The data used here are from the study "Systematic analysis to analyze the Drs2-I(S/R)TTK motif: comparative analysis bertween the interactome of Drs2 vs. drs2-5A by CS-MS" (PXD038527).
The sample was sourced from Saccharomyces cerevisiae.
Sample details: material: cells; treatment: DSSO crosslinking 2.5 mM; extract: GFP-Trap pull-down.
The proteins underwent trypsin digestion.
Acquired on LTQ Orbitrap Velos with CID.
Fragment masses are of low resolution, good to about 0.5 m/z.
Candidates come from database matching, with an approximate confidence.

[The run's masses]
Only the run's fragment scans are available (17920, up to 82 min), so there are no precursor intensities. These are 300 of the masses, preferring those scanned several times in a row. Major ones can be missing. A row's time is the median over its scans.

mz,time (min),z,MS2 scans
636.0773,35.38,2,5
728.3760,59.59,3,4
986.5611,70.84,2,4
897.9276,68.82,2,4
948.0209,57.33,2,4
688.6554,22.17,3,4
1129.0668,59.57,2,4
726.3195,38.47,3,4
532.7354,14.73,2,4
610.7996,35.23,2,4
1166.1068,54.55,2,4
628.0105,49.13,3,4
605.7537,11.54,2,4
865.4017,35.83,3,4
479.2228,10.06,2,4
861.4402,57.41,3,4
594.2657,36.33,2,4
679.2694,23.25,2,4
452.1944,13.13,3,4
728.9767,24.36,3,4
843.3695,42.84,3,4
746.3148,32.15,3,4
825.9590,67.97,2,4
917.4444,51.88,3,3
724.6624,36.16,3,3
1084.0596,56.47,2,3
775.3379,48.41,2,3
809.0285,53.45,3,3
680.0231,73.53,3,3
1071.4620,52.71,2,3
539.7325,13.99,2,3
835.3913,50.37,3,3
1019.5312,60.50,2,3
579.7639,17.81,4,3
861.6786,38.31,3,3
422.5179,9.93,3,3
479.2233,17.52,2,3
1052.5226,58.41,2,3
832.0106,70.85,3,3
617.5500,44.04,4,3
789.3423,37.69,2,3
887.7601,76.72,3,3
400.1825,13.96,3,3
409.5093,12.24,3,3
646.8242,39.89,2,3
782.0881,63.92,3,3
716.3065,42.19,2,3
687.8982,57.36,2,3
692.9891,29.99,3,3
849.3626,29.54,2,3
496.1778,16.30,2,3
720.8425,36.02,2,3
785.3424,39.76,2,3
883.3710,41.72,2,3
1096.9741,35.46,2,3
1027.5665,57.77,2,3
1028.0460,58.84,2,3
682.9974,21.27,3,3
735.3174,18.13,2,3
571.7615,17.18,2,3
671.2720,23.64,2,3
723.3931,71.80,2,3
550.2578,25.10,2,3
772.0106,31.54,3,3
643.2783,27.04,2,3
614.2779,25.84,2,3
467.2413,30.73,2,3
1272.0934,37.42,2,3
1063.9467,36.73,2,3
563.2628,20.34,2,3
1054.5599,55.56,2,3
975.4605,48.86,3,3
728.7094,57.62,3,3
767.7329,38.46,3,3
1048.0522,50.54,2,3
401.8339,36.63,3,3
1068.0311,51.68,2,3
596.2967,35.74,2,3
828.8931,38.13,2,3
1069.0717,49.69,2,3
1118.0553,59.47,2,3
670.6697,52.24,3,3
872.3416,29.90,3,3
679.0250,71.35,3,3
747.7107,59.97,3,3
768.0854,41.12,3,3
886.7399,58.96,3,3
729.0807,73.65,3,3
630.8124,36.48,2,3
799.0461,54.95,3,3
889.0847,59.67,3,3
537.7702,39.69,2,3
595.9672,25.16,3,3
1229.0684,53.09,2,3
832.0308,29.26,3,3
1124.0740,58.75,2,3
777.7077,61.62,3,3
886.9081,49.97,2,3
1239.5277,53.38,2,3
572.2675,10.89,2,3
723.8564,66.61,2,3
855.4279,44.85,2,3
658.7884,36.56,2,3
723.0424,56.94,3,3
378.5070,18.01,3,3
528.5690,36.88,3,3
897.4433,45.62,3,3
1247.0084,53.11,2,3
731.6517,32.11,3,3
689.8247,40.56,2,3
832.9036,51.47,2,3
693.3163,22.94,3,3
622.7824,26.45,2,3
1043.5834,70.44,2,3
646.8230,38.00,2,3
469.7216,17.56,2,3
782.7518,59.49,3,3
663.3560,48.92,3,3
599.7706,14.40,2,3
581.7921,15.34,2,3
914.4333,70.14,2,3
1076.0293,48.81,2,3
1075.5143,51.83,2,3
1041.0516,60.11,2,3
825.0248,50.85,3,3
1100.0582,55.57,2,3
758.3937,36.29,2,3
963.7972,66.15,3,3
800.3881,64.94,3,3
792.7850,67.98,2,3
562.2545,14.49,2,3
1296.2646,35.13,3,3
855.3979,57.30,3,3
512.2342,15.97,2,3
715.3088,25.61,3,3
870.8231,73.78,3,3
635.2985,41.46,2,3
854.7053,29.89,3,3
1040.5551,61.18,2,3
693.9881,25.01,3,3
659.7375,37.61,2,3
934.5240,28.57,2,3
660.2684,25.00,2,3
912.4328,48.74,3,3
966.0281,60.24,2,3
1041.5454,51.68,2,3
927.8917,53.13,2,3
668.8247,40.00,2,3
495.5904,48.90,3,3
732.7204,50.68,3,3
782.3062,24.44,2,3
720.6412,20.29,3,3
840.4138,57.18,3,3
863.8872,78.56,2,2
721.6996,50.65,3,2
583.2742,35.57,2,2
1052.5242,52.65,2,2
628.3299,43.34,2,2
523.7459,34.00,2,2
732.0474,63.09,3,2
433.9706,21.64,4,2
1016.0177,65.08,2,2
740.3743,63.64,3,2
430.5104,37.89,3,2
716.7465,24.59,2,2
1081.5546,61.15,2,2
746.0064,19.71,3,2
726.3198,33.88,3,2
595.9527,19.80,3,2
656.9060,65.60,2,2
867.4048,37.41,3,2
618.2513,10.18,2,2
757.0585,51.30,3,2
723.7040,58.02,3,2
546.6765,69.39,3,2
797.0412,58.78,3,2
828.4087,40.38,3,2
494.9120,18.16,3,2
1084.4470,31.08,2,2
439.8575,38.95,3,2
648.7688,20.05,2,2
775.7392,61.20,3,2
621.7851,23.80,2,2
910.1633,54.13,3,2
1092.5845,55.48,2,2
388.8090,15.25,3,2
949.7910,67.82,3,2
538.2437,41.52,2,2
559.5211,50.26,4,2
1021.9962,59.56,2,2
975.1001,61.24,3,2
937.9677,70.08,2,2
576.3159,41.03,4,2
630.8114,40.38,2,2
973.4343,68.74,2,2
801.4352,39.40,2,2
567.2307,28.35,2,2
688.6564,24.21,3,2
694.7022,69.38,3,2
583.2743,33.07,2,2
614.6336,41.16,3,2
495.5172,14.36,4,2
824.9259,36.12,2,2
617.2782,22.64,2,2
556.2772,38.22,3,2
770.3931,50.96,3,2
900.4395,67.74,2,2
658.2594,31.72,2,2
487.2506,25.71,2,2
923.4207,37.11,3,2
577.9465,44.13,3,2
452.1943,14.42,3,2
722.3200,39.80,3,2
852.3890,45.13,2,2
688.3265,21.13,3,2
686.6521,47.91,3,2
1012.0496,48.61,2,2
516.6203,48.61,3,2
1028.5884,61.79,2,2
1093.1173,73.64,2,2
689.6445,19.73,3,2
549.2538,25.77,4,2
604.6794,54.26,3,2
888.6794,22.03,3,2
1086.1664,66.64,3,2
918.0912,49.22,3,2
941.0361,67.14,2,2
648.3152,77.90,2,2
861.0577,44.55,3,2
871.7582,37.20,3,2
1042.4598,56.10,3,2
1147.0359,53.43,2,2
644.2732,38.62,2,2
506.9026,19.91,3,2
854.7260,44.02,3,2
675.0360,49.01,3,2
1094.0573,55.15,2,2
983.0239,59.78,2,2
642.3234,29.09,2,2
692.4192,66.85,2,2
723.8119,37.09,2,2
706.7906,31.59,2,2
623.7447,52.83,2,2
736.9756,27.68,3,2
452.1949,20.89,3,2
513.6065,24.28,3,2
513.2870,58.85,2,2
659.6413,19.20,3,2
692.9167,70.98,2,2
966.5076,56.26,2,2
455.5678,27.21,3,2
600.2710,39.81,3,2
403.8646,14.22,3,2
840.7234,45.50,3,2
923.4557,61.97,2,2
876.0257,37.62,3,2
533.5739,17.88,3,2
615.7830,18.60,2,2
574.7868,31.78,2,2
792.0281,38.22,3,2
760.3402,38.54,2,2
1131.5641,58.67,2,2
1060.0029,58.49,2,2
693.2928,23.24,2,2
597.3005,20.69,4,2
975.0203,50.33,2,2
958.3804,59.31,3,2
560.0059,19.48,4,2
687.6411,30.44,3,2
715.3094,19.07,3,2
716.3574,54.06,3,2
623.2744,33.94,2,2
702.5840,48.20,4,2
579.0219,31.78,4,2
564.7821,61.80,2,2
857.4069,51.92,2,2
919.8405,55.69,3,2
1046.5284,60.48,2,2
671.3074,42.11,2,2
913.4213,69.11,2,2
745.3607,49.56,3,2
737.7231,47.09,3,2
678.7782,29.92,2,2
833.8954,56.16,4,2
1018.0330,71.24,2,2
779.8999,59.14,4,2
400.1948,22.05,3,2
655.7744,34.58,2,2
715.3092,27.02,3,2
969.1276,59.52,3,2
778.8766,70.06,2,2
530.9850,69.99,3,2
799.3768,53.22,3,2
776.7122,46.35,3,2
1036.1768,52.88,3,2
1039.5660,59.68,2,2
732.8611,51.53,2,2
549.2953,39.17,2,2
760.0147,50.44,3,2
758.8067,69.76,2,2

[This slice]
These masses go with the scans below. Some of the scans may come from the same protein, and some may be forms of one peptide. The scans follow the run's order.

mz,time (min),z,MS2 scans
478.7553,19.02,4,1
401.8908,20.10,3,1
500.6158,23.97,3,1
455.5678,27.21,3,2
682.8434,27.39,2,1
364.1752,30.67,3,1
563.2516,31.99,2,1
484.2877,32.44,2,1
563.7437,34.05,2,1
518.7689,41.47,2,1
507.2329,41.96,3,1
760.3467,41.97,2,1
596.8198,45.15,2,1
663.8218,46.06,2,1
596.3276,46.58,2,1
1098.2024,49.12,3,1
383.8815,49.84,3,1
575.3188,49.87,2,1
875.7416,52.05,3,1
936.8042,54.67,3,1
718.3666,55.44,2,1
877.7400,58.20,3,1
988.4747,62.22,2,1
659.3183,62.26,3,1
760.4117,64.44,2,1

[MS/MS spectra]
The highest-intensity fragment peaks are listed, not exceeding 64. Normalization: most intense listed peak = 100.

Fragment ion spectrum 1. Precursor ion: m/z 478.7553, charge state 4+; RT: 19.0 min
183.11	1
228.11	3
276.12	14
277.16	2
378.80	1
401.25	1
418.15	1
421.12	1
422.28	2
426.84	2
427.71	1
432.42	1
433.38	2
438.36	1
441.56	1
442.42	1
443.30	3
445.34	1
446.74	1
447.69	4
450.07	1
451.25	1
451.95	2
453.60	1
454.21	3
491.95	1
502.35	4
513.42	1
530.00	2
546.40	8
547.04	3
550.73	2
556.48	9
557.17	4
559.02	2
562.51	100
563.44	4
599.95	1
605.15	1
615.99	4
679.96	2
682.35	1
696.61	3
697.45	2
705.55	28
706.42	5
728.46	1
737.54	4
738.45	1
Labelled peaks: 276.12 y2, 502.35 y9++, 615.99 y11++, 737.54 y13++, 562.51 y15+++, 228.11 b2, 556.48 y15-H2O+++, 422.28 b4-NH3
Assignment: VKPNN[+0.9840]KNISSNRPADTR (moderate) or VKPN[+0.9840]NKNISSNRPADTR (very weak) or VKPNNKN[+0.9840]ISSNRPADTR (very weak)
The peaks do not settle the modification site.
Source protein: Cap-associated protein CAF20 (CAF20, P12962)

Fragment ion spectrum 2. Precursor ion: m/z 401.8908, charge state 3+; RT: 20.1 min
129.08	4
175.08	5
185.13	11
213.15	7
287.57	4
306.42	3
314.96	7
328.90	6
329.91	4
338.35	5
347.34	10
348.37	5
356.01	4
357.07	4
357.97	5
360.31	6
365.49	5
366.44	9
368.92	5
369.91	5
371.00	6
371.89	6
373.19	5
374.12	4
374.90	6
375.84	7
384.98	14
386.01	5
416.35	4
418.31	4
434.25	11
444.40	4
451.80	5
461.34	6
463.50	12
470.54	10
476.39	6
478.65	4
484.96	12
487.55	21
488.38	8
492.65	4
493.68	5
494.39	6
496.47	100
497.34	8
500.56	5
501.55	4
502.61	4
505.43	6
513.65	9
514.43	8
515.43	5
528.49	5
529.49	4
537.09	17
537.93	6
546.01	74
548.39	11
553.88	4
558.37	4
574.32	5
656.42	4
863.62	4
Labelled peaks: 347.34 y3, 434.25 y4, 548.39 y5, 374.90 y7++, 496.47 y9++, 546.01 y10++, 213.15 b2, 656.42 b6, 487.55 y9-H2O++, 537.09 y10-H2O++, 185.13 a2
Assignment: IVKDAENSVTK (very strong)
Source protein: Protein SCP160 (SCP160, P06105)

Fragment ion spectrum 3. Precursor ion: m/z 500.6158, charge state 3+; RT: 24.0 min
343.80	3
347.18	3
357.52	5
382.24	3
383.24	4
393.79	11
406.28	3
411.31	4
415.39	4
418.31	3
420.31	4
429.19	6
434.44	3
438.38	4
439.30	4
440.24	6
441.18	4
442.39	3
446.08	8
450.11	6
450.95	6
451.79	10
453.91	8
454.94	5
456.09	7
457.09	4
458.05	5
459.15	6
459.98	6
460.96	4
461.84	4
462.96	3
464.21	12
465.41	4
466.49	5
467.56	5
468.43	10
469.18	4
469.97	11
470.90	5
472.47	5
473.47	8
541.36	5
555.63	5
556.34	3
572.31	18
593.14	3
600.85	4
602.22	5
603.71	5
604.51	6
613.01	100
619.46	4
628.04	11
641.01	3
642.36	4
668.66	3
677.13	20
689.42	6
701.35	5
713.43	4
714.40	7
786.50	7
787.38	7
Labelled peaks: 689.42 y6, 786.50 y7, 393.79 y7++, 613.01 y11++, 677.13 y12++, 451.79 y12+++, 714.40 b6, 628.04 b11++
Assignment: FKNRPAPSVEQVK (very strong)
Source protein: Aspartate-semialdehyde dehydrogenase (HOM2, P13663)

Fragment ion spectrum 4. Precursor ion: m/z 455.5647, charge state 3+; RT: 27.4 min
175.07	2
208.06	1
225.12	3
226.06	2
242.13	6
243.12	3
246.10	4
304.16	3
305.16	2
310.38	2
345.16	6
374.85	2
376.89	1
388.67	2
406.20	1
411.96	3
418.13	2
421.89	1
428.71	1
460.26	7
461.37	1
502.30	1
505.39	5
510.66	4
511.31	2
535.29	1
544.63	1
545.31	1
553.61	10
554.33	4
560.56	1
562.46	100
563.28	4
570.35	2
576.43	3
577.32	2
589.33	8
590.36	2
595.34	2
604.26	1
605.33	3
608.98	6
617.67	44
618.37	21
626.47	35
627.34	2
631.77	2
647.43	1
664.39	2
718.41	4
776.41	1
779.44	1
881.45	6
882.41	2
Labelled peaks: 246.10 y2, 345.16 y3, 460.26 y4, 589.33 y5, 718.41 y6, 881.45 y7, 505.39 y8++, 562.46 y9++, 626.47 y10++, 242.13 b2, 776.41 b6, 510.66 b8++, 225.12 b2-NH3, 553.61 y9-H2O++ or y9-NH3++, 461.37 y4 M+1, 590.36 y5 M+1, 882.41 y7 M+1
Assignment: IQNKYEEDVAR (very strong)
Source protein: Rho-GTPase-activating protein RGD2 (RGD2, P43556)

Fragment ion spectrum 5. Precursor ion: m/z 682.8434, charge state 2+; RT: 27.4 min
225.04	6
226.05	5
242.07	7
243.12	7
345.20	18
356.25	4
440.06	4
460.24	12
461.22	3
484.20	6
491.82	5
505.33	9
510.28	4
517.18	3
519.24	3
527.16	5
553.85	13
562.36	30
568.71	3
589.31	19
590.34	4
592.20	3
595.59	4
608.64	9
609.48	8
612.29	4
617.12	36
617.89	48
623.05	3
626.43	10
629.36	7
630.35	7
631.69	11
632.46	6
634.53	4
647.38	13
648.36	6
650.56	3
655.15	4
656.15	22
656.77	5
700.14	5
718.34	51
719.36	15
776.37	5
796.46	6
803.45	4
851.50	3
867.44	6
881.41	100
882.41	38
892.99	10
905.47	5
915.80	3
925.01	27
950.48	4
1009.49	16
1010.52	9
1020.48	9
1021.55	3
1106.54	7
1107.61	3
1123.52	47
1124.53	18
Same neutral mass as scan 4, at another charge and at about the same time. Recurring here: that scan's y3, y4, y5, y6, y7, y8++, y9++ and y10++.
Labelled peaks: 345.20 y3, 460.24 y4, 589.31 y5, 718.34 y6, 881.41 y7, 1009.49 y8, 505.33 y8++, 1123.52 y9, 562.36 y9++, 626.43 y10++, 242.07 b2, 356.25 b3, 484.20 b4, 647.38 b5, 776.37 b6, 905.47 b7, 1020.48 b8, 1106.54 y9-NH3, 225.04 b2-NH3, 629.36 b5-H2O, 630.35 b5-NH3, 461.22 y4 M+1, 590.34 y5 M+1, 648.36 b5 M+1, 719.36 y6 M+1, 882.41 y7 M+1, 1010.52 y8 M+1, 1021.55 b8 M+1, 1107.61 y9-NH3 M+1, 1124.53 y9 M+1
Assignment: IQNKYEEDVAR (very strong)
Source protein: Rho-GTPase-activating protein RGD2 (RGD2, P43556)

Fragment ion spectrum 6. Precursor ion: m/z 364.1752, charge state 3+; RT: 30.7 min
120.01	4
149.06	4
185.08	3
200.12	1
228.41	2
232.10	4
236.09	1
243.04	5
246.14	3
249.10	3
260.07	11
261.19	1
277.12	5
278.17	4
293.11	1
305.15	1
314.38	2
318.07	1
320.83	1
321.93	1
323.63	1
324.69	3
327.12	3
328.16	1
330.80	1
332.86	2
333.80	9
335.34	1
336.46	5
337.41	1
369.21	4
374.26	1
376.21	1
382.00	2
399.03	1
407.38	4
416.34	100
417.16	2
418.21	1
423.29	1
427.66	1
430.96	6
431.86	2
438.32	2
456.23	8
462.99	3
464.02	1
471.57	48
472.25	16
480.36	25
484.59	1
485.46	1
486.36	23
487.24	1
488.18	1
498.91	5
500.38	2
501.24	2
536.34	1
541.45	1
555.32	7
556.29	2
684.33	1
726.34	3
Labelled peaks: 369.21 y3, 185.08 y3++, 456.23 y4, 555.32 y5, 416.34 y7++, 480.36 y8++, 260.07 b2, 333.80 y6-H2O++, 243.04 b2-NH3, 120.01 imm F, 556.29 y5 M+1
Assignment: MQFEVSHGR (very strong)
Source protein: Rho-GTPase-activating protein RGD2 (RGD2, P43556)

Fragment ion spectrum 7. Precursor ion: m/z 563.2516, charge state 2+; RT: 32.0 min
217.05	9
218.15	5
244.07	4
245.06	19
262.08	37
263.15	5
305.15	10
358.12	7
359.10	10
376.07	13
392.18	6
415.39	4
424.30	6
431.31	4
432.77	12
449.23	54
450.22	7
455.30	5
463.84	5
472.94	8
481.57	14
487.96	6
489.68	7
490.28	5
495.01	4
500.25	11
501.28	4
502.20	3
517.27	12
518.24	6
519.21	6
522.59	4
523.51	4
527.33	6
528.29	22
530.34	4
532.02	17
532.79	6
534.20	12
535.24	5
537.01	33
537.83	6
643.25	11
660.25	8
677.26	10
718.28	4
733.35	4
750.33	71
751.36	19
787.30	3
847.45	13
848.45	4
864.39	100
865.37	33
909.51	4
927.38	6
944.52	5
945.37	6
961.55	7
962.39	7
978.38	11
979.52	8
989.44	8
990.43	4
Labelled peaks: 218.15 y2, 305.15 y3, 392.18 y4, 449.23 y5, 750.33 y7, 864.39 y8, 432.77 y8++, 978.38 y9, 489.68 y9++, 262.08 b2, 376.07 b3, 677.26 b5, 431.31 y5-H2O, 733.35 y7-NH3, 244.07 b2-H2O, 245.06 b2-NH3, 358.12 b3-H2O, 359.10 b3-NH3, 660.25 b5-NH3, 534.20 a4, 450.22 y5 M+1, 751.36 y7 M+1, 865.37 y8 M+1, 979.52 y9 M+1
Assignment: FNNWDGSSAK (very strong)
Source protein: Rho-GTPase-activating protein RGD2 (RGD2, P43556)

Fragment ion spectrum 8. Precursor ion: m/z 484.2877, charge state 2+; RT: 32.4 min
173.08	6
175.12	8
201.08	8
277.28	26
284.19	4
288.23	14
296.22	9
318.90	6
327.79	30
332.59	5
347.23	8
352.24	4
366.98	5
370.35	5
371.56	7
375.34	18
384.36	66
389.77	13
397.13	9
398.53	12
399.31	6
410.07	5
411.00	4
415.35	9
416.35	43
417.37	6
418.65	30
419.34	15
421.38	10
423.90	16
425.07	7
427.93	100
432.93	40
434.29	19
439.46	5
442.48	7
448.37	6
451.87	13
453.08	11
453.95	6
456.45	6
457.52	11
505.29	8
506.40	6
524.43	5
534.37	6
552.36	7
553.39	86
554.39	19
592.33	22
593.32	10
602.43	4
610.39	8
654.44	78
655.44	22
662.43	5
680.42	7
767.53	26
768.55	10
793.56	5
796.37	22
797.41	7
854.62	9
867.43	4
Labelled peaks: 175.12 y1, 288.23 y2, 416.35 y3, 553.39 y4, 654.44 y5, 327.79 y5++, 767.53 y6, 384.36 y6++, 854.62 y7, 427.93 y7++, 201.08 b2, 415.35 b4, 552.36 b5, 680.42 b6, 793.56 b7, 296.22 b3-H2O, 534.37 b5-H2O, 662.43 b6-H2O, 524.43 a5, 417.37 y3 M+1, 554.39 y4 M+1, 655.44 y5 M+1, 768.55 y6 M+1
Assignment: LSLTHQLR (very strong)
Source protein: Rho-GTPase-activating protein RGD2 (RGD2, P43556)

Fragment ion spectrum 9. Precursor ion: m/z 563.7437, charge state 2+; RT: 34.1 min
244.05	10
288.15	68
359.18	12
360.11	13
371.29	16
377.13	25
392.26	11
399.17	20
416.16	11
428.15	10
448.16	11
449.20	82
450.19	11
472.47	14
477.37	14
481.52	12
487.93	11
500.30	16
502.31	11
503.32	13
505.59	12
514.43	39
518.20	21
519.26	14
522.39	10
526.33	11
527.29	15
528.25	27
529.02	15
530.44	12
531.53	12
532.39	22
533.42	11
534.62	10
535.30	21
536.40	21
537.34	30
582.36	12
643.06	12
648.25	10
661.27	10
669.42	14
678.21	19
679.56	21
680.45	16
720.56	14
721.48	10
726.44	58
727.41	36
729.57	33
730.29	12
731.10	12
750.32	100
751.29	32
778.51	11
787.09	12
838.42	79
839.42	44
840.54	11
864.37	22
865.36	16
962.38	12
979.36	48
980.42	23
Against scan 7, this peptide measures about 0.98 Da heavier. Shared peaks include that scan's y4, y5 and y7.
Labelled peaks: 392.26 y4, 449.20 y5, 750.32 y7, 865.36 y8, 979.36 y9, 377.13 b3, 678.21 b5, 288.15 y3-NH3, 244.05 b2-H2O, 359.18 b3-H2O, 360.11 b3-NH3, 535.30 a4, 962.38 b9-H2O or y9-NH3, 450.19 y5 M+1, 751.29 y7 M+1
Assignment: FNN[+0.9840]WDGSSAK (weak) or FN[+0.9840]NWDGSSAK (weak)
The peaks do not settle the modification site.
Source protein: Rho-GTPase-activating protein RGD2 (RGD2, P43556)

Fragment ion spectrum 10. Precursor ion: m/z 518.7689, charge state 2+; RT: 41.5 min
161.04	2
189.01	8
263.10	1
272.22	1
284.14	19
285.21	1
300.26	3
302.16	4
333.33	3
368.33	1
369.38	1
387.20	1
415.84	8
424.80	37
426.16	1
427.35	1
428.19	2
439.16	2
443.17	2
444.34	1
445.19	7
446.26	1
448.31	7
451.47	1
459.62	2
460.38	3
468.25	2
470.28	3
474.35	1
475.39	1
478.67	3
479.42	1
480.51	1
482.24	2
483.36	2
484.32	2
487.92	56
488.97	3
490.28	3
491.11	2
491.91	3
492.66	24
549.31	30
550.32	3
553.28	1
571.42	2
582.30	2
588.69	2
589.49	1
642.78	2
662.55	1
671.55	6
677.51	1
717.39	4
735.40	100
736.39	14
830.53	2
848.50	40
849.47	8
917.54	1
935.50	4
Labelled peaks: 333.33 y3, 448.31 y4, 549.31 y5, 735.40 y6, 848.50 y7, 424.80 y7++, 935.50 y8, 189.01 b2, 302.16 b3, 717.39 y6-H2O, 415.84 y7-H2O++, 284.14 b3-H2O, 470.28 b4-H2O, 571.42 b5-H2O, 161.04 a2, 550.32 y5 M+1, 736.39 y6 M+1, 849.47 y7 M+1
Assignment: TSIWTDSVK (very strong)
Source protein: Rho-GTPase-activating protein RGD2 (RGD2, P43556)

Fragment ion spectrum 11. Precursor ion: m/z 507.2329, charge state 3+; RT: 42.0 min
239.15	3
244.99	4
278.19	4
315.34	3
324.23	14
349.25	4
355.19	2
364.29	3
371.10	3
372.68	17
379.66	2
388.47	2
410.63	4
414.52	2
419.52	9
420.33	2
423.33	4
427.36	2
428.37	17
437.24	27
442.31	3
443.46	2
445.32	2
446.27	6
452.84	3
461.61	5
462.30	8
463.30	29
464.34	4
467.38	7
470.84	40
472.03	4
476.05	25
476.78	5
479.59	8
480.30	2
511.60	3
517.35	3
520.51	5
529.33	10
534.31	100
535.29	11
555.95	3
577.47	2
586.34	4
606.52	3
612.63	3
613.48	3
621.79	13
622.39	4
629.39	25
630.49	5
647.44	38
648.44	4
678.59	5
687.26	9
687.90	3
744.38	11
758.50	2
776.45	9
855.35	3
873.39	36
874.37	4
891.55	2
Labelled peaks: 278.19 y2, 349.25 y3, 463.30 y4, 534.31 y5, 647.44 y6, 324.23 y6++, 776.45 y7, 891.55 y8, 239.15 b2, 629.39 b5, 744.38 b6, 372.68 b6++, 873.39 b7, 529.33 b9++, 586.34 b10++, 621.79 b11++, 687.26 b12++, 445.32 y4-H2O, 517.35 y5-NH3, 855.35 b7-H2O, 428.37 b7-H2O++, 437.24 b7++ or y8-H2O++, 464.34 y4 M+1, 535.29 y5 M+1, 630.49 b5 M+1, 648.44 y6 M+1, 874.37 b7 M+1
Assignment: THFNEDELANAMK (very strong)
Source protein: Rho-GTPase-activating protein RGD2 (RGD2, P43556)

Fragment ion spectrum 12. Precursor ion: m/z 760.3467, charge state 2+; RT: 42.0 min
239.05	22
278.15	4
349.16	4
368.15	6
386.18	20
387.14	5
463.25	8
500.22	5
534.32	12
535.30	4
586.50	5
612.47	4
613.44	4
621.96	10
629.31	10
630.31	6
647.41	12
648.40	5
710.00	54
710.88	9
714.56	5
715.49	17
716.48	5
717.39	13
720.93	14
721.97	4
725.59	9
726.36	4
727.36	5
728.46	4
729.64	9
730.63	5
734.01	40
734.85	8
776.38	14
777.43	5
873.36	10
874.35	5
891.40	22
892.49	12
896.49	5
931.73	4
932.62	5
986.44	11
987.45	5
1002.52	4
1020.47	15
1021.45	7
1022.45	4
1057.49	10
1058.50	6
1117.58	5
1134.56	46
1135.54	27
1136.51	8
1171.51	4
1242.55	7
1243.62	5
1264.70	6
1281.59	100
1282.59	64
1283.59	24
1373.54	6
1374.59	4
Same neutral mass as scan 11, at another charge and at about the same time. Recurring here: that scan's b11++, y2, y3, y4, y5, y6, y7 and y8.
Labelled peaks: 278.15 y2, 349.16 y3, 463.25 y4, 534.32 y5, 647.41 y6, 776.38 y7, 891.40 y8, 1020.47 y9, 1134.56 y10, 1281.59 y11, 710.00 y12++, 239.05 b2, 386.18 b3, 500.22 b4, 629.31 b5, 873.36 b7, 986.44 b8, 1057.49 b9, 1171.51 b10, 1242.55 b11, 621.96 b11++, 1373.54 b12, 1002.52 y9-H2O, 1117.58 y10-NH3, 368.15 b3-H2O, 727.36 b6-NH3, 387.14 b3 M+1, 535.30 y5 M+1, 648.40 y6 M+1, 777.43 y7 M+1, 892.49 y8 M+1, 987.45 b8 M+1, 1021.45 y9 M+1, 1058.50 b9 M+1, 1135.54 y10 M+1, 1243.62 b11 M+1, 1282.59 y11 M+1, 1374.59 b12 M+1
Assignment: THFNEDELANAMK (very strong)
Source protein: Rho-GTPase-activating protein RGD2 (RGD2, P43556)

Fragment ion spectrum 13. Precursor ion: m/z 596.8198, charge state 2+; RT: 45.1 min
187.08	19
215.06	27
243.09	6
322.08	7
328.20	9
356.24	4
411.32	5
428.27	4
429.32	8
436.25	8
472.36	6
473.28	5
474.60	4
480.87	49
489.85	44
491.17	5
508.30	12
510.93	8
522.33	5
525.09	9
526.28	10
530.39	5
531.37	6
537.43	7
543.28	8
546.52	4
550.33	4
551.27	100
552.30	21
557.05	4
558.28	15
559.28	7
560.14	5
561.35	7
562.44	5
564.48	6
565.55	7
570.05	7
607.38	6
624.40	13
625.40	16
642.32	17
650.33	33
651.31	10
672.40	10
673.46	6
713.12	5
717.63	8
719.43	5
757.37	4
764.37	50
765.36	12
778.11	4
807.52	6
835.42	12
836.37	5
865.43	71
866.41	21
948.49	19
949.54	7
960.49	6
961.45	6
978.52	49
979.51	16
Labelled peaks: 322.08 y2, 436.25 y3, 551.27 y4, 650.33 y5, 764.37 y6, 865.43 y7, 978.52 y8, 489.85 y8++, 215.06 b2, 328.20 b3, 429.32 b4, 543.28 b5, 642.32 b6, 757.37 b7, 960.49 y8-H2O, 961.45 y8-NH3, 480.87 y8-H2O++, 411.32 b4-H2O, 526.28 b5-NH3, 624.40 b6-H2O, 625.40 b6-NH3, 187.08 a2, 552.30 y4 M+1, 651.31 y5 M+1, 765.36 y6 M+1, 866.41 y7 M+1, 979.51 y8 M+1
Assignment: TLLTNVN[+0.9840]NFR (strong)
Source protein: Rho-GTPase-activating protein RGD2 (RGD2, P43556)

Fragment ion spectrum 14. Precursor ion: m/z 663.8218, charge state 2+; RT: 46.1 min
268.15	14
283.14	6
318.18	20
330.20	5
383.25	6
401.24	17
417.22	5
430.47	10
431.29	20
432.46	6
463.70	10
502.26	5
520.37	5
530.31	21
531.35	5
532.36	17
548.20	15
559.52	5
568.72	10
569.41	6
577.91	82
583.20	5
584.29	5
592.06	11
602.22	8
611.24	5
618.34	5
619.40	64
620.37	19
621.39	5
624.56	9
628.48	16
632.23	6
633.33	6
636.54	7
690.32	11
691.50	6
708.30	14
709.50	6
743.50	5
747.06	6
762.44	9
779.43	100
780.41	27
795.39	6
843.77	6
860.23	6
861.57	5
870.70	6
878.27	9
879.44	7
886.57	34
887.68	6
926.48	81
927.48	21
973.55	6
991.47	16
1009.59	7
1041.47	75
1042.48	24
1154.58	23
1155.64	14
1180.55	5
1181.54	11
Labelled peaks: 318.18 y3, 431.29 y4, 532.36 y5, 619.40 y6, 779.43 y7, 926.48 y8, 463.70 y8++, 1041.47 y9, 1154.58 y10, 577.91 y10++, 628.48 y11++, 401.24 b4, 548.20 b5, 708.30 b6, 795.39 b7, 1009.59 b9, 1180.55 b11, 762.44 y7-NH3, 268.15 b3-H2O, 383.25 b4-H2O, 530.31 b5-H2O, 690.32 b6-H2O, 991.47 b9-H2O, 520.37 a5, 432.46 y4 M+1, 531.35 b5-H2O M+1, 620.37 y6 M+1, 691.50 b6-H2O M+1, 709.50 b6 M+1, 780.41 y7 M+1, 927.48 y8 M+1, 1042.48 y9 M+1, 1155.64 y10 M+1
Assignment: ATLDFC[+57.0215]STLGNK (very strong)
Source protein: Rho-GTPase-activating protein RGD2 (RGD2, P43556)

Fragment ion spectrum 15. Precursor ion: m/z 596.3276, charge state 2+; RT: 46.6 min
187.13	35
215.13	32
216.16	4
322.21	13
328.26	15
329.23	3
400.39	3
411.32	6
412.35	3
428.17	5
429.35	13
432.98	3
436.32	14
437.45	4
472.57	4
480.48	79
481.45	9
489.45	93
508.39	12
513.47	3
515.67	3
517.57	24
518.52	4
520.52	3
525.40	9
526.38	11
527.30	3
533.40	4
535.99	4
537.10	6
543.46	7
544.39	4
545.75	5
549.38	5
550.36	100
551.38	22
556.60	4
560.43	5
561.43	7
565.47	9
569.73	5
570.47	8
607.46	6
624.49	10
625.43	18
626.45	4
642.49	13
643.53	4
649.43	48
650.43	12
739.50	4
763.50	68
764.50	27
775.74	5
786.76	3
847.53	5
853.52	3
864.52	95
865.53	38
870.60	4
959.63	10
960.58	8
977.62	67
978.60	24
Against scan 13, this peptide measures about 0.98 Da lighter. The peaks in common include scan 13's b2, b3, b4, b5, b6, y2, y3 and y8++.
Labelled peaks: 322.21 y2, 436.32 y3, 550.36 y4, 649.43 y5, 763.50 y6, 864.52 y7, 432.98 y7++, 977.62 y8, 489.45 y8++, 215.13 b2, 328.26 b3, 429.35 b4, 543.46 b5, 642.49 b6, 870.60 b8, 533.40 y4-NH3, 847.53 y7-NH3, 959.63 y8-H2O, 480.48 y8-H2O++, 411.32 b4-H2O, 525.40 b5-H2O, 526.38 b5-NH3, 624.49 b6-H2O, 625.43 b6-NH3, 739.50 b7-NH3, 853.52 b8-NH3, 187.13 a2, 437.45 y3 M+1, 527.30 b5-NH3 M+1, 551.38 y4 M+1, 626.45 b6-NH3 M+1, 643.53 b6 M+1, 650.43 y5 M+1, 764.50 y6 M+1, 865.53 y7 M+1, 978.60 y8 M+1
Assignment: TLLTNVNNFR (very strong)
Source protein: Rho-GTPase-activating protein RGD2 (RGD2, P43556)

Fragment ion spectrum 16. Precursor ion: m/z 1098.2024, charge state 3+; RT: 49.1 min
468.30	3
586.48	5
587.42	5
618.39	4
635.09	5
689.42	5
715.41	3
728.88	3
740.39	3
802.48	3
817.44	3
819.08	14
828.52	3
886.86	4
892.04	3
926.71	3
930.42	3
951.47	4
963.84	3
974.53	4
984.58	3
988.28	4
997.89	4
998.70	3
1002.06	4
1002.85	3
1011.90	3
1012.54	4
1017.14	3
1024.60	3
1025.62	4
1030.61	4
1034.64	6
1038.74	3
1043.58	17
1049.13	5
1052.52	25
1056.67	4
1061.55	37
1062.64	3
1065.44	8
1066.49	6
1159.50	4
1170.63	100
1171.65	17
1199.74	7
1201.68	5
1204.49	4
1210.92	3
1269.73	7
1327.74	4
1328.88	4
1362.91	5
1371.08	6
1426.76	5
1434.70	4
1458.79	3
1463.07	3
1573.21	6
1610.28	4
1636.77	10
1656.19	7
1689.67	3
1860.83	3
Labelled peaks: 618.39 y5, 689.42 y6, 802.48 y7, 974.53 y9, 1170.63 y11, 1269.73 y12, 828.52 y16++, 587.42 b6, 817.44 b8, 1204.49 b11, 1434.70 b13, 1636.77 b15, 819.08 b15++, 1061.55 b20++, 1159.50 b22++, 1056.67 y10-NH3, 1052.52 b20-H2O++, 1043.58 b30-H2O+++ or b30-NH3+++, 1171.65 y11 M+1
Assignment: KKGSGEDDEEETETTPTSTVPVATIAQETLK picked at isotope +1 (strong)
Source protein: Cap-associated protein CAF20 (CAF20, P12962)

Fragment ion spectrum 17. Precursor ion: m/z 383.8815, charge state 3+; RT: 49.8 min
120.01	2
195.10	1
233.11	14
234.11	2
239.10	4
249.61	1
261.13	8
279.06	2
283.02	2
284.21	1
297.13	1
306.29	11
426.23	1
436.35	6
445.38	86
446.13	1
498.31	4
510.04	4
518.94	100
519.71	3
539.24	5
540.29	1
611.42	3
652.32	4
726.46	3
Labelled peaks: 498.31 y4, 611.42 y5, 306.29 y5++, 726.46 y6, 445.38 y7++, 518.94 y8++, 261.13 b2, 539.24 b4, 652.32 b5, 436.35 y7-H2O++, 233.11 a2, 120.01 imm F, 540.29 b4 M+1
Assignment: IFYDLLTHK (very strong)
Source protein: Rho-GTPase-activating protein RGD2 (RGD2, P43556)

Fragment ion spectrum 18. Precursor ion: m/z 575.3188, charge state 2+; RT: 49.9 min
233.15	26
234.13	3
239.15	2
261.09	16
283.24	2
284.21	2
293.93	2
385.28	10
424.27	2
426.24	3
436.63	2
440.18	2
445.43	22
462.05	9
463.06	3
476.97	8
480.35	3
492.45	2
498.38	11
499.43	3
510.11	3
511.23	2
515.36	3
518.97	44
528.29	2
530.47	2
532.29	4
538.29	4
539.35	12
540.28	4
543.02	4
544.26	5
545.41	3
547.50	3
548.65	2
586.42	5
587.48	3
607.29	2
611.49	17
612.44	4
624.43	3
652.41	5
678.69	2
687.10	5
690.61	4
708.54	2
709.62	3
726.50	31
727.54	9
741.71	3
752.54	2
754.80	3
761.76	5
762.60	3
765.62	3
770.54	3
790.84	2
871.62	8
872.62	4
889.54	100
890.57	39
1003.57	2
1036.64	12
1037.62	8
The same neutral mass as scan 17, in a different charge state and at about the same time. Shared peaks include scan 17's b2, b4, b5, y4, y5, y6, y7++ and y8++.
Labelled peaks: 284.21 y2, 385.28 y3, 498.38 y4, 611.49 y5, 726.50 y6, 889.54 y7, 445.43 y7++, 1036.64 y8, 518.97 y8++, 261.09 b2, 424.27 b3, 539.35 b4, 652.41 b5, 765.62 b6, 1003.57 b8, 480.35 y4-H2O, 708.54 y6-H2O, 871.62 y7-H2O, 233.15 a2, 624.43 a5, 499.43 y4 M+1, 540.28 b4 M+1, 612.44 y5 M+1, 727.54 y6 M+1, 872.62 y7-H2O M+1, 890.57 y7 M+1, 1037.62 y8 M+1
Assignment: IFYDLLTHK (very strong)
Source protein: Rho-GTPase-activating protein RGD2 (RGD2, P43556)

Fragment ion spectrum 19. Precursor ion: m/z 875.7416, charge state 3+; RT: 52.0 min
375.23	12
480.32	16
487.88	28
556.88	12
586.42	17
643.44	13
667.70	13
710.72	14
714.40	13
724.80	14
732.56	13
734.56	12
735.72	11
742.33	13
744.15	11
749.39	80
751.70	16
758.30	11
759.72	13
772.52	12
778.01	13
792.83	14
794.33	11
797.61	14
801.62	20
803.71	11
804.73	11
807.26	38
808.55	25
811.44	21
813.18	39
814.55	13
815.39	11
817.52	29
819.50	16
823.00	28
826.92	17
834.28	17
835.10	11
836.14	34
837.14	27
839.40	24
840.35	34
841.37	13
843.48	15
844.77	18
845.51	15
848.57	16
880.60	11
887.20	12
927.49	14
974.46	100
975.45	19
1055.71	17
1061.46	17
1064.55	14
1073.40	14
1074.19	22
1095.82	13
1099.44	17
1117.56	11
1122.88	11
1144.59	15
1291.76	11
Labelled peaks: 749.39 y6, 974.46 y8, 487.88 y8++, 1061.46 y9, 667.70 y12++, 927.49 y16++, 1073.40 y18++, 1122.88 y19++, 480.32 b5, 643.44 b6, 772.52 b7, 1144.59 b10, 1291.76 b11, 817.52 b15-H2O++, 975.45 y8 M+1
Assignment: VAPLVYEEENFEGSSPQPQYDAR (strong)
Source protein: [PSI+] induction protein 2 (PIN2, Q12057)

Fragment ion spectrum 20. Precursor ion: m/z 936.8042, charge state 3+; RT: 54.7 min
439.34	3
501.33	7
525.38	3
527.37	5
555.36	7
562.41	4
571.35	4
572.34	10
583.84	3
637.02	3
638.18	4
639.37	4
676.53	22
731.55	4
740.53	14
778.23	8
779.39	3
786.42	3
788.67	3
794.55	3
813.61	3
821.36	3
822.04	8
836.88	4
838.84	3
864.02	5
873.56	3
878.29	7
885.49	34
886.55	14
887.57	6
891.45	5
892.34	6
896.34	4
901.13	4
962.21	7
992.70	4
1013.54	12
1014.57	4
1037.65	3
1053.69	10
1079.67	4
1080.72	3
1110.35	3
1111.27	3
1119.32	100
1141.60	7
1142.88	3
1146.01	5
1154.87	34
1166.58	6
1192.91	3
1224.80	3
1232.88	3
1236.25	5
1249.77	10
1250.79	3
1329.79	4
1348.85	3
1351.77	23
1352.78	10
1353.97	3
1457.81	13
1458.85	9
Labelled peaks: 885.49 y7, 1013.54 y8, 1141.60 y9, 571.35 y9++, 1351.77 y11, 676.53 y11++, 740.53 y12++, 822.04 y13++, 1232.88 y22++, 1053.69 b11, 583.84 b12++, 1329.79 b13, 1457.81 b14, 1236.25 b23++, 572.34 y4 or b6, 1119.32 y19++ or b21++, 1154.87 y20++ or b22++, 886.55 y7 M+1, 1014.57 y8 M+1, 1352.78 y11 M+1, 1458.85 b14 M+1
Assignment: VNMGVAPPSTVIYQPIQQPESAYYR (strong)
Source protein: [PSI+] induction protein 2 (PIN2, Q12057)

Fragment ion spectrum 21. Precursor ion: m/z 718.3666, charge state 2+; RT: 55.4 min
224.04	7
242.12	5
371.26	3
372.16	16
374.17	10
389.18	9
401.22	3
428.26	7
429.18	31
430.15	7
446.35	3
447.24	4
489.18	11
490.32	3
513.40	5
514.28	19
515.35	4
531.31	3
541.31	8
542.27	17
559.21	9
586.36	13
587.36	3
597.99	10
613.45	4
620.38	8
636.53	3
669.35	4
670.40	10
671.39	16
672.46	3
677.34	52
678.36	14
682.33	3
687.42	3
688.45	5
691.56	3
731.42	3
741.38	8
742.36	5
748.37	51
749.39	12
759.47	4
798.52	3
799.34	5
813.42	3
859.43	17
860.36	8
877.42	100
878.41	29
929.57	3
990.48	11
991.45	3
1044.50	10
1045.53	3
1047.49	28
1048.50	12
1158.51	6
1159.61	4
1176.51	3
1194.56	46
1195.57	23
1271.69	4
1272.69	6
Labelled peaks: 374.17 y3, 489.18 y4, 620.38 y5, 677.34 y6, 748.37 y7, 877.42 y8, 990.48 y9, 1047.49 y10, 1194.56 y11, 597.99 y11++, 389.18 b3, 446.35 b4, 559.21 b5, 688.45 b6, 759.47 b7, 859.43 y8-H2O, 224.04 b2-H2O, 371.26 b3-H2O, 372.16 b3-NH3, 428.26 b4-H2O, 429.18 b4-NH3, 541.31 b5-H2O, 542.27 b5-NH3, 670.40 b6-H2O, 671.39 b6-NH3, 741.38 b7-H2O, 798.52 b8-H2O, 799.34 b8-NH3, 929.57 b9-H2O, 1044.50 b10-H2O, 1158.51 b11-H2O, 1271.69 b12-H2O, 1272.69 b12-NH3, 531.31 a5, 430.15 b4-NH3 M+1, 490.32 y4 M+1, 672.46 b6-NH3 M+1, 678.36 y6 M+1, 749.39 y7 M+1, 878.41 y8 M+1, 991.45 y9 M+1, 1048.50 y10 M+1, 1195.57 y11 M+1
Assignment: QLFGIEAGMDNLK (very strong)
Source protein: Rho-GTPase-activating protein RGD2 (RGD2, P43556)

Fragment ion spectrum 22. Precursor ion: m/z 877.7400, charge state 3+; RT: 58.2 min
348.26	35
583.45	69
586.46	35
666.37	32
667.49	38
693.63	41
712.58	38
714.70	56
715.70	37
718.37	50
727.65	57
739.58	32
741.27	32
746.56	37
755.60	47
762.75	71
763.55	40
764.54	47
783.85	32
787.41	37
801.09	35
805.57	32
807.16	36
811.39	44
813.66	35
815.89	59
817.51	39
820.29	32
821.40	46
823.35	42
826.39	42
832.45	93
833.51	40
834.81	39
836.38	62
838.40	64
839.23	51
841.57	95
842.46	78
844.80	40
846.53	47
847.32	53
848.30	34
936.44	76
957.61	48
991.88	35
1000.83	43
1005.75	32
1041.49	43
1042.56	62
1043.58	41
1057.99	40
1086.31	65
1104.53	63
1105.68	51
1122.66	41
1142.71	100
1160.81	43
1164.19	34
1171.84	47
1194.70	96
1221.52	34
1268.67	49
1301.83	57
Labelled peaks: 348.26 y3, 718.37 y7, 846.53 y8, 755.60 y13++, 820.29 y14++, 936.44 b8, 957.61 b16++, 1000.83 b17++, 1142.71 b20++, 1086.31 b19++ or y19++
Assignment: AIDC[+57.0215]YELAGEWYAQDQSVALSNK (strong)
Source protein: Alpha-soluble NSF attachment protein (SEC17, P32602)

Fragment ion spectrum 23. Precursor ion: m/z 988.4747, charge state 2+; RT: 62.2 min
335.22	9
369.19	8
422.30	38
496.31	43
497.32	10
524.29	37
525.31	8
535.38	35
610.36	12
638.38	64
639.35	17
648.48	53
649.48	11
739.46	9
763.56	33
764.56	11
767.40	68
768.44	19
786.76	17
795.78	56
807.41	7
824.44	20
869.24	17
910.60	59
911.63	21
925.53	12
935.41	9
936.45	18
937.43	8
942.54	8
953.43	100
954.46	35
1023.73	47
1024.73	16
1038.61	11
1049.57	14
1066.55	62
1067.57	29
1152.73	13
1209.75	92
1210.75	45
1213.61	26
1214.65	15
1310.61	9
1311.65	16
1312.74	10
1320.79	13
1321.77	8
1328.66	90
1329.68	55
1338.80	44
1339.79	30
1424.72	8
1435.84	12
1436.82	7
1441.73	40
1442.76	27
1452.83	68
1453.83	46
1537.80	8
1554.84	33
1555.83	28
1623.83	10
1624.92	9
Labelled peaks: 335.22 y3, 422.30 y4, 535.38 y5, 648.48 y6, 763.56 y7, 910.60 y8, 1023.73 y9, 1152.73 y10, 1209.75 y11, 1338.80 y12, 1452.83 y13, 795.78 y14++, 869.24 y15++, 524.29 b4, 638.38 b5, 767.40 b6, 824.44 b7, 953.43 b8, 1066.55 b9, 1213.61 b10, 1328.66 b11, 1441.73 b12, 1554.84 b13, 1320.79 y12-H2O, 1435.84 y13-NH3, 369.19 b3-H2O, 807.41 b7-NH3, 935.41 b8-H2O, 936.45 b8-NH3, 1049.57 b9-NH3, 1310.61 b11-H2O, 1311.65 b11-NH3, 1424.72 b12-NH3, 1537.80 b13-NH3, 1623.83 b14-H2O, 496.31 a4, 610.36 a5, 739.46 a6, 925.53 a8, 1038.61 a9, 525.31 b4 M+1, 639.35 b5 M+1, 649.48 y6 M+1, 764.56 y7 M+1, 768.44 b6 M+1, 911.63 y8 M+1, 937.43 b8-NH3 M+1, 954.46 b8 M+1, 1024.73 y9 M+1, 1067.57 b9 M+1, 1210.75 y11 M+1, 1214.65 b10 M+1, 1312.74 b11-NH3 M+1, 1329.68 b11 M+1, 1339.79 y12 M+1, 1436.82 y13-NH3 M+1, 1442.76 b12 M+1, 1453.83 y13 M+1, 1555.83 b13 M+1, 1624.92 b14-H2O M+1
Assignment: [-17.0265]-QQFHNEGEIFDILSTSK (very strong)
Source protein: Rho-GTPase-activating protein RGD2 (RGD2, P43556)

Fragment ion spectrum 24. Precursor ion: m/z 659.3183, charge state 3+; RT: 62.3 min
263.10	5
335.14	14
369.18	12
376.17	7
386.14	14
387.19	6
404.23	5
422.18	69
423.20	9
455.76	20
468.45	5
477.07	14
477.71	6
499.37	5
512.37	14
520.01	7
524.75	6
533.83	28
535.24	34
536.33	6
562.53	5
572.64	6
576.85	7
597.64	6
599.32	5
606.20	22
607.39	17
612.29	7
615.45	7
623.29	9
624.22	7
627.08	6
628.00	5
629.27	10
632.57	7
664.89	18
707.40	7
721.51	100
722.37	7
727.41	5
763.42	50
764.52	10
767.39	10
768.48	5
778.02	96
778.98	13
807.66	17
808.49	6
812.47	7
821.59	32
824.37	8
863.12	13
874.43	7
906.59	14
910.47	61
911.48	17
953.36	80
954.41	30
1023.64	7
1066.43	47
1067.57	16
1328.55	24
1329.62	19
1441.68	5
The same neutral mass as scan 23, in a different charge state and at about the same time. The peaks in common include that scan's b11, b12, y3, y4, y5, y7, y8 and y9.
Labelled peaks: 335.14 y3, 422.18 y4, 535.24 y5, 763.42 y7, 910.47 y8, 455.76 y8++, 1023.64 y9, 512.37 y9++, 576.85 y10++, 387.19 b3, 767.39 b6, 824.37 b7, 953.36 b8, 477.07 b8++, 1066.43 b9, 533.83 b9++, 1328.55 b11, 664.89 b11++, 1441.68 b12, 721.51 b12++, 778.02 b13++, 821.59 b14++, 404.23 y4-H2O, 369.18 b3-H2O, 812.47 b14-H2O++, 863.12 b15-H2O++, 906.59 b16-H2O++, 423.20 y4 M+1, 536.33 y5 M+1, 764.52 y7 M+1, 768.48 b6 M+1, 911.48 y8 M+1, 954.41 b8 M+1, 1067.57 b9 M+1, 1329.62 b11 M+1
Assignment: [-17.0265]-QQFHNEGEIFDILSTSK (very strong)
Source protein: Rho-GTPase-activating protein RGD2 (RGD2, P43556)

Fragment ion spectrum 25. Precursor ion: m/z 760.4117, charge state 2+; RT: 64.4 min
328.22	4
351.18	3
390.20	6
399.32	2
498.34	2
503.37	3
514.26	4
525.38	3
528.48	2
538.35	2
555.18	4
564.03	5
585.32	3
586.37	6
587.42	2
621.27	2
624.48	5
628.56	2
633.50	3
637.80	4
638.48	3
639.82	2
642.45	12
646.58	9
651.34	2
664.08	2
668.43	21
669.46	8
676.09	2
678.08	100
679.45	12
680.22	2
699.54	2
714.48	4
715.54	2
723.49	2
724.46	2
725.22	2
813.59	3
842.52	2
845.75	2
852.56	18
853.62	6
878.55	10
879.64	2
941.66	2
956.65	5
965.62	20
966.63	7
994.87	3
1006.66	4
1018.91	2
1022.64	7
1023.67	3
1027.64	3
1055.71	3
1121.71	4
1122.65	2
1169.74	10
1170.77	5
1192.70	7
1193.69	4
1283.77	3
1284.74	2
Labelled peaks: 351.18 y3, 498.34 y4, 555.18 y5, 668.43 y6, 878.55 y8, 1006.66 y9, 1121.71 y10, 1192.70 y11, 646.58 y12++, 328.22 b3, 399.32 b4, 514.26 b5, 642.45 b6, 852.56 b8, 965.62 b9, 1022.64 b10, 1169.74 b11, 1283.77 b12, 678.08 b13++, 538.35 y5-NH3, 651.34 y6-NH3, 624.48 b6-H2O, 669.46 y6 M+1, 853.62 b8 M+1, 879.64 y8 M+1, 966.63 b9 M+1, 1023.67 b10 M+1, 1122.65 y10 M+1, 1170.77 b11 M+1, 1193.69 y11 M+1, 1284.74 b12 M+1
Assignment: DIVADKPILGFNAF (very strong)
Source protein: Cap-associated protein CAF20 (CAF20, P12962)

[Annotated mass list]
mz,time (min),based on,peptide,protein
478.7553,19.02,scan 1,VKPNN[+0.9840]KNISSNRPADTR (site uncertain),CAF20
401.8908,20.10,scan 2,IVKDAENSVTK,SCP160
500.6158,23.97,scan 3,FKNRPAPSVEQVK,HOM2
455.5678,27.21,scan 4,IQNKYEEDVAR,RGD2
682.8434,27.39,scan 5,IQNKYEEDVAR,RGD2
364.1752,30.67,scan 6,MQFEVSHGR,RGD2
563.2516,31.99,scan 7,FNNWDGSSAK,RGD2
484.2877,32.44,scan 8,LSLTHQLR,RGD2
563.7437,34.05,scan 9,FNN[+0.9840]WDGSSAK (site uncertain),RGD2
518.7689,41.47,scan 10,TSIWTDSVK,RGD2
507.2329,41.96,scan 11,THFNEDELANAMK,RGD2
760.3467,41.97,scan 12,THFNEDELANAMK,RGD2
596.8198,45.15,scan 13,TLLTNVN[+0.9840]NFR,RGD2
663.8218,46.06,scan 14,ATLDFC[+57.0215]STLGNK,RGD2
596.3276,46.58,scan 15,TLLTNVNNFR,RGD2
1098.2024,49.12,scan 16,KKGSGEDDEEETETTPTSTVPVATIAQETLK picked at isotope +1,CAF20
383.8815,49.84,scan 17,IFYDLLTHK,RGD2
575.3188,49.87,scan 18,IFYDLLTHK,RGD2
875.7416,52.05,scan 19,VAPLVYEEENFEGSSPQPQYDAR,PIN2
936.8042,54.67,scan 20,VNMGVAPPSTVIYQPIQQPESAYYR,PIN2
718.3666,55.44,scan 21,QLFGIEAGMDNLK,RGD2
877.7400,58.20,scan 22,AIDC[+57.0215]YELAGEWYAQDQSVALSNK,SEC17
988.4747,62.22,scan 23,[-17.0265]-QQFHNEGEIFDILSTSK,RGD2
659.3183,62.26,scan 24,[-17.0265]-QQFHNEGEIFDILSTSK,RGD2
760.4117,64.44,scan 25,DIVADKPILGFNAF,CAF20

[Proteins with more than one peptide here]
- Scans 1, 16 and 25: 3 peptides of Cap-associated protein CAF20 (CAF20, P12962). These scans cover residues 88-149 of its 161 residues.
- Scans 4, 5, 6, 7, 8, 9, 10, 11, 12, 13, 14, 15, 17, 18, 21, 23 and 24: 11 peptides of Rho-GTPase-activating protein RGD2 (RGD2, P43556). These scans cover residues 42-63, 125-134, 160-172, 176-186, 317-326, 407-418, 513-529, 535-551 and 692-700 of its 714 residues.
- Scans 19 and 20: 2 peptides of [PSI+] induction protein 2 (PIN2, Q12057). These scans cover residues 103-127 and 180-202 of its 282 residues.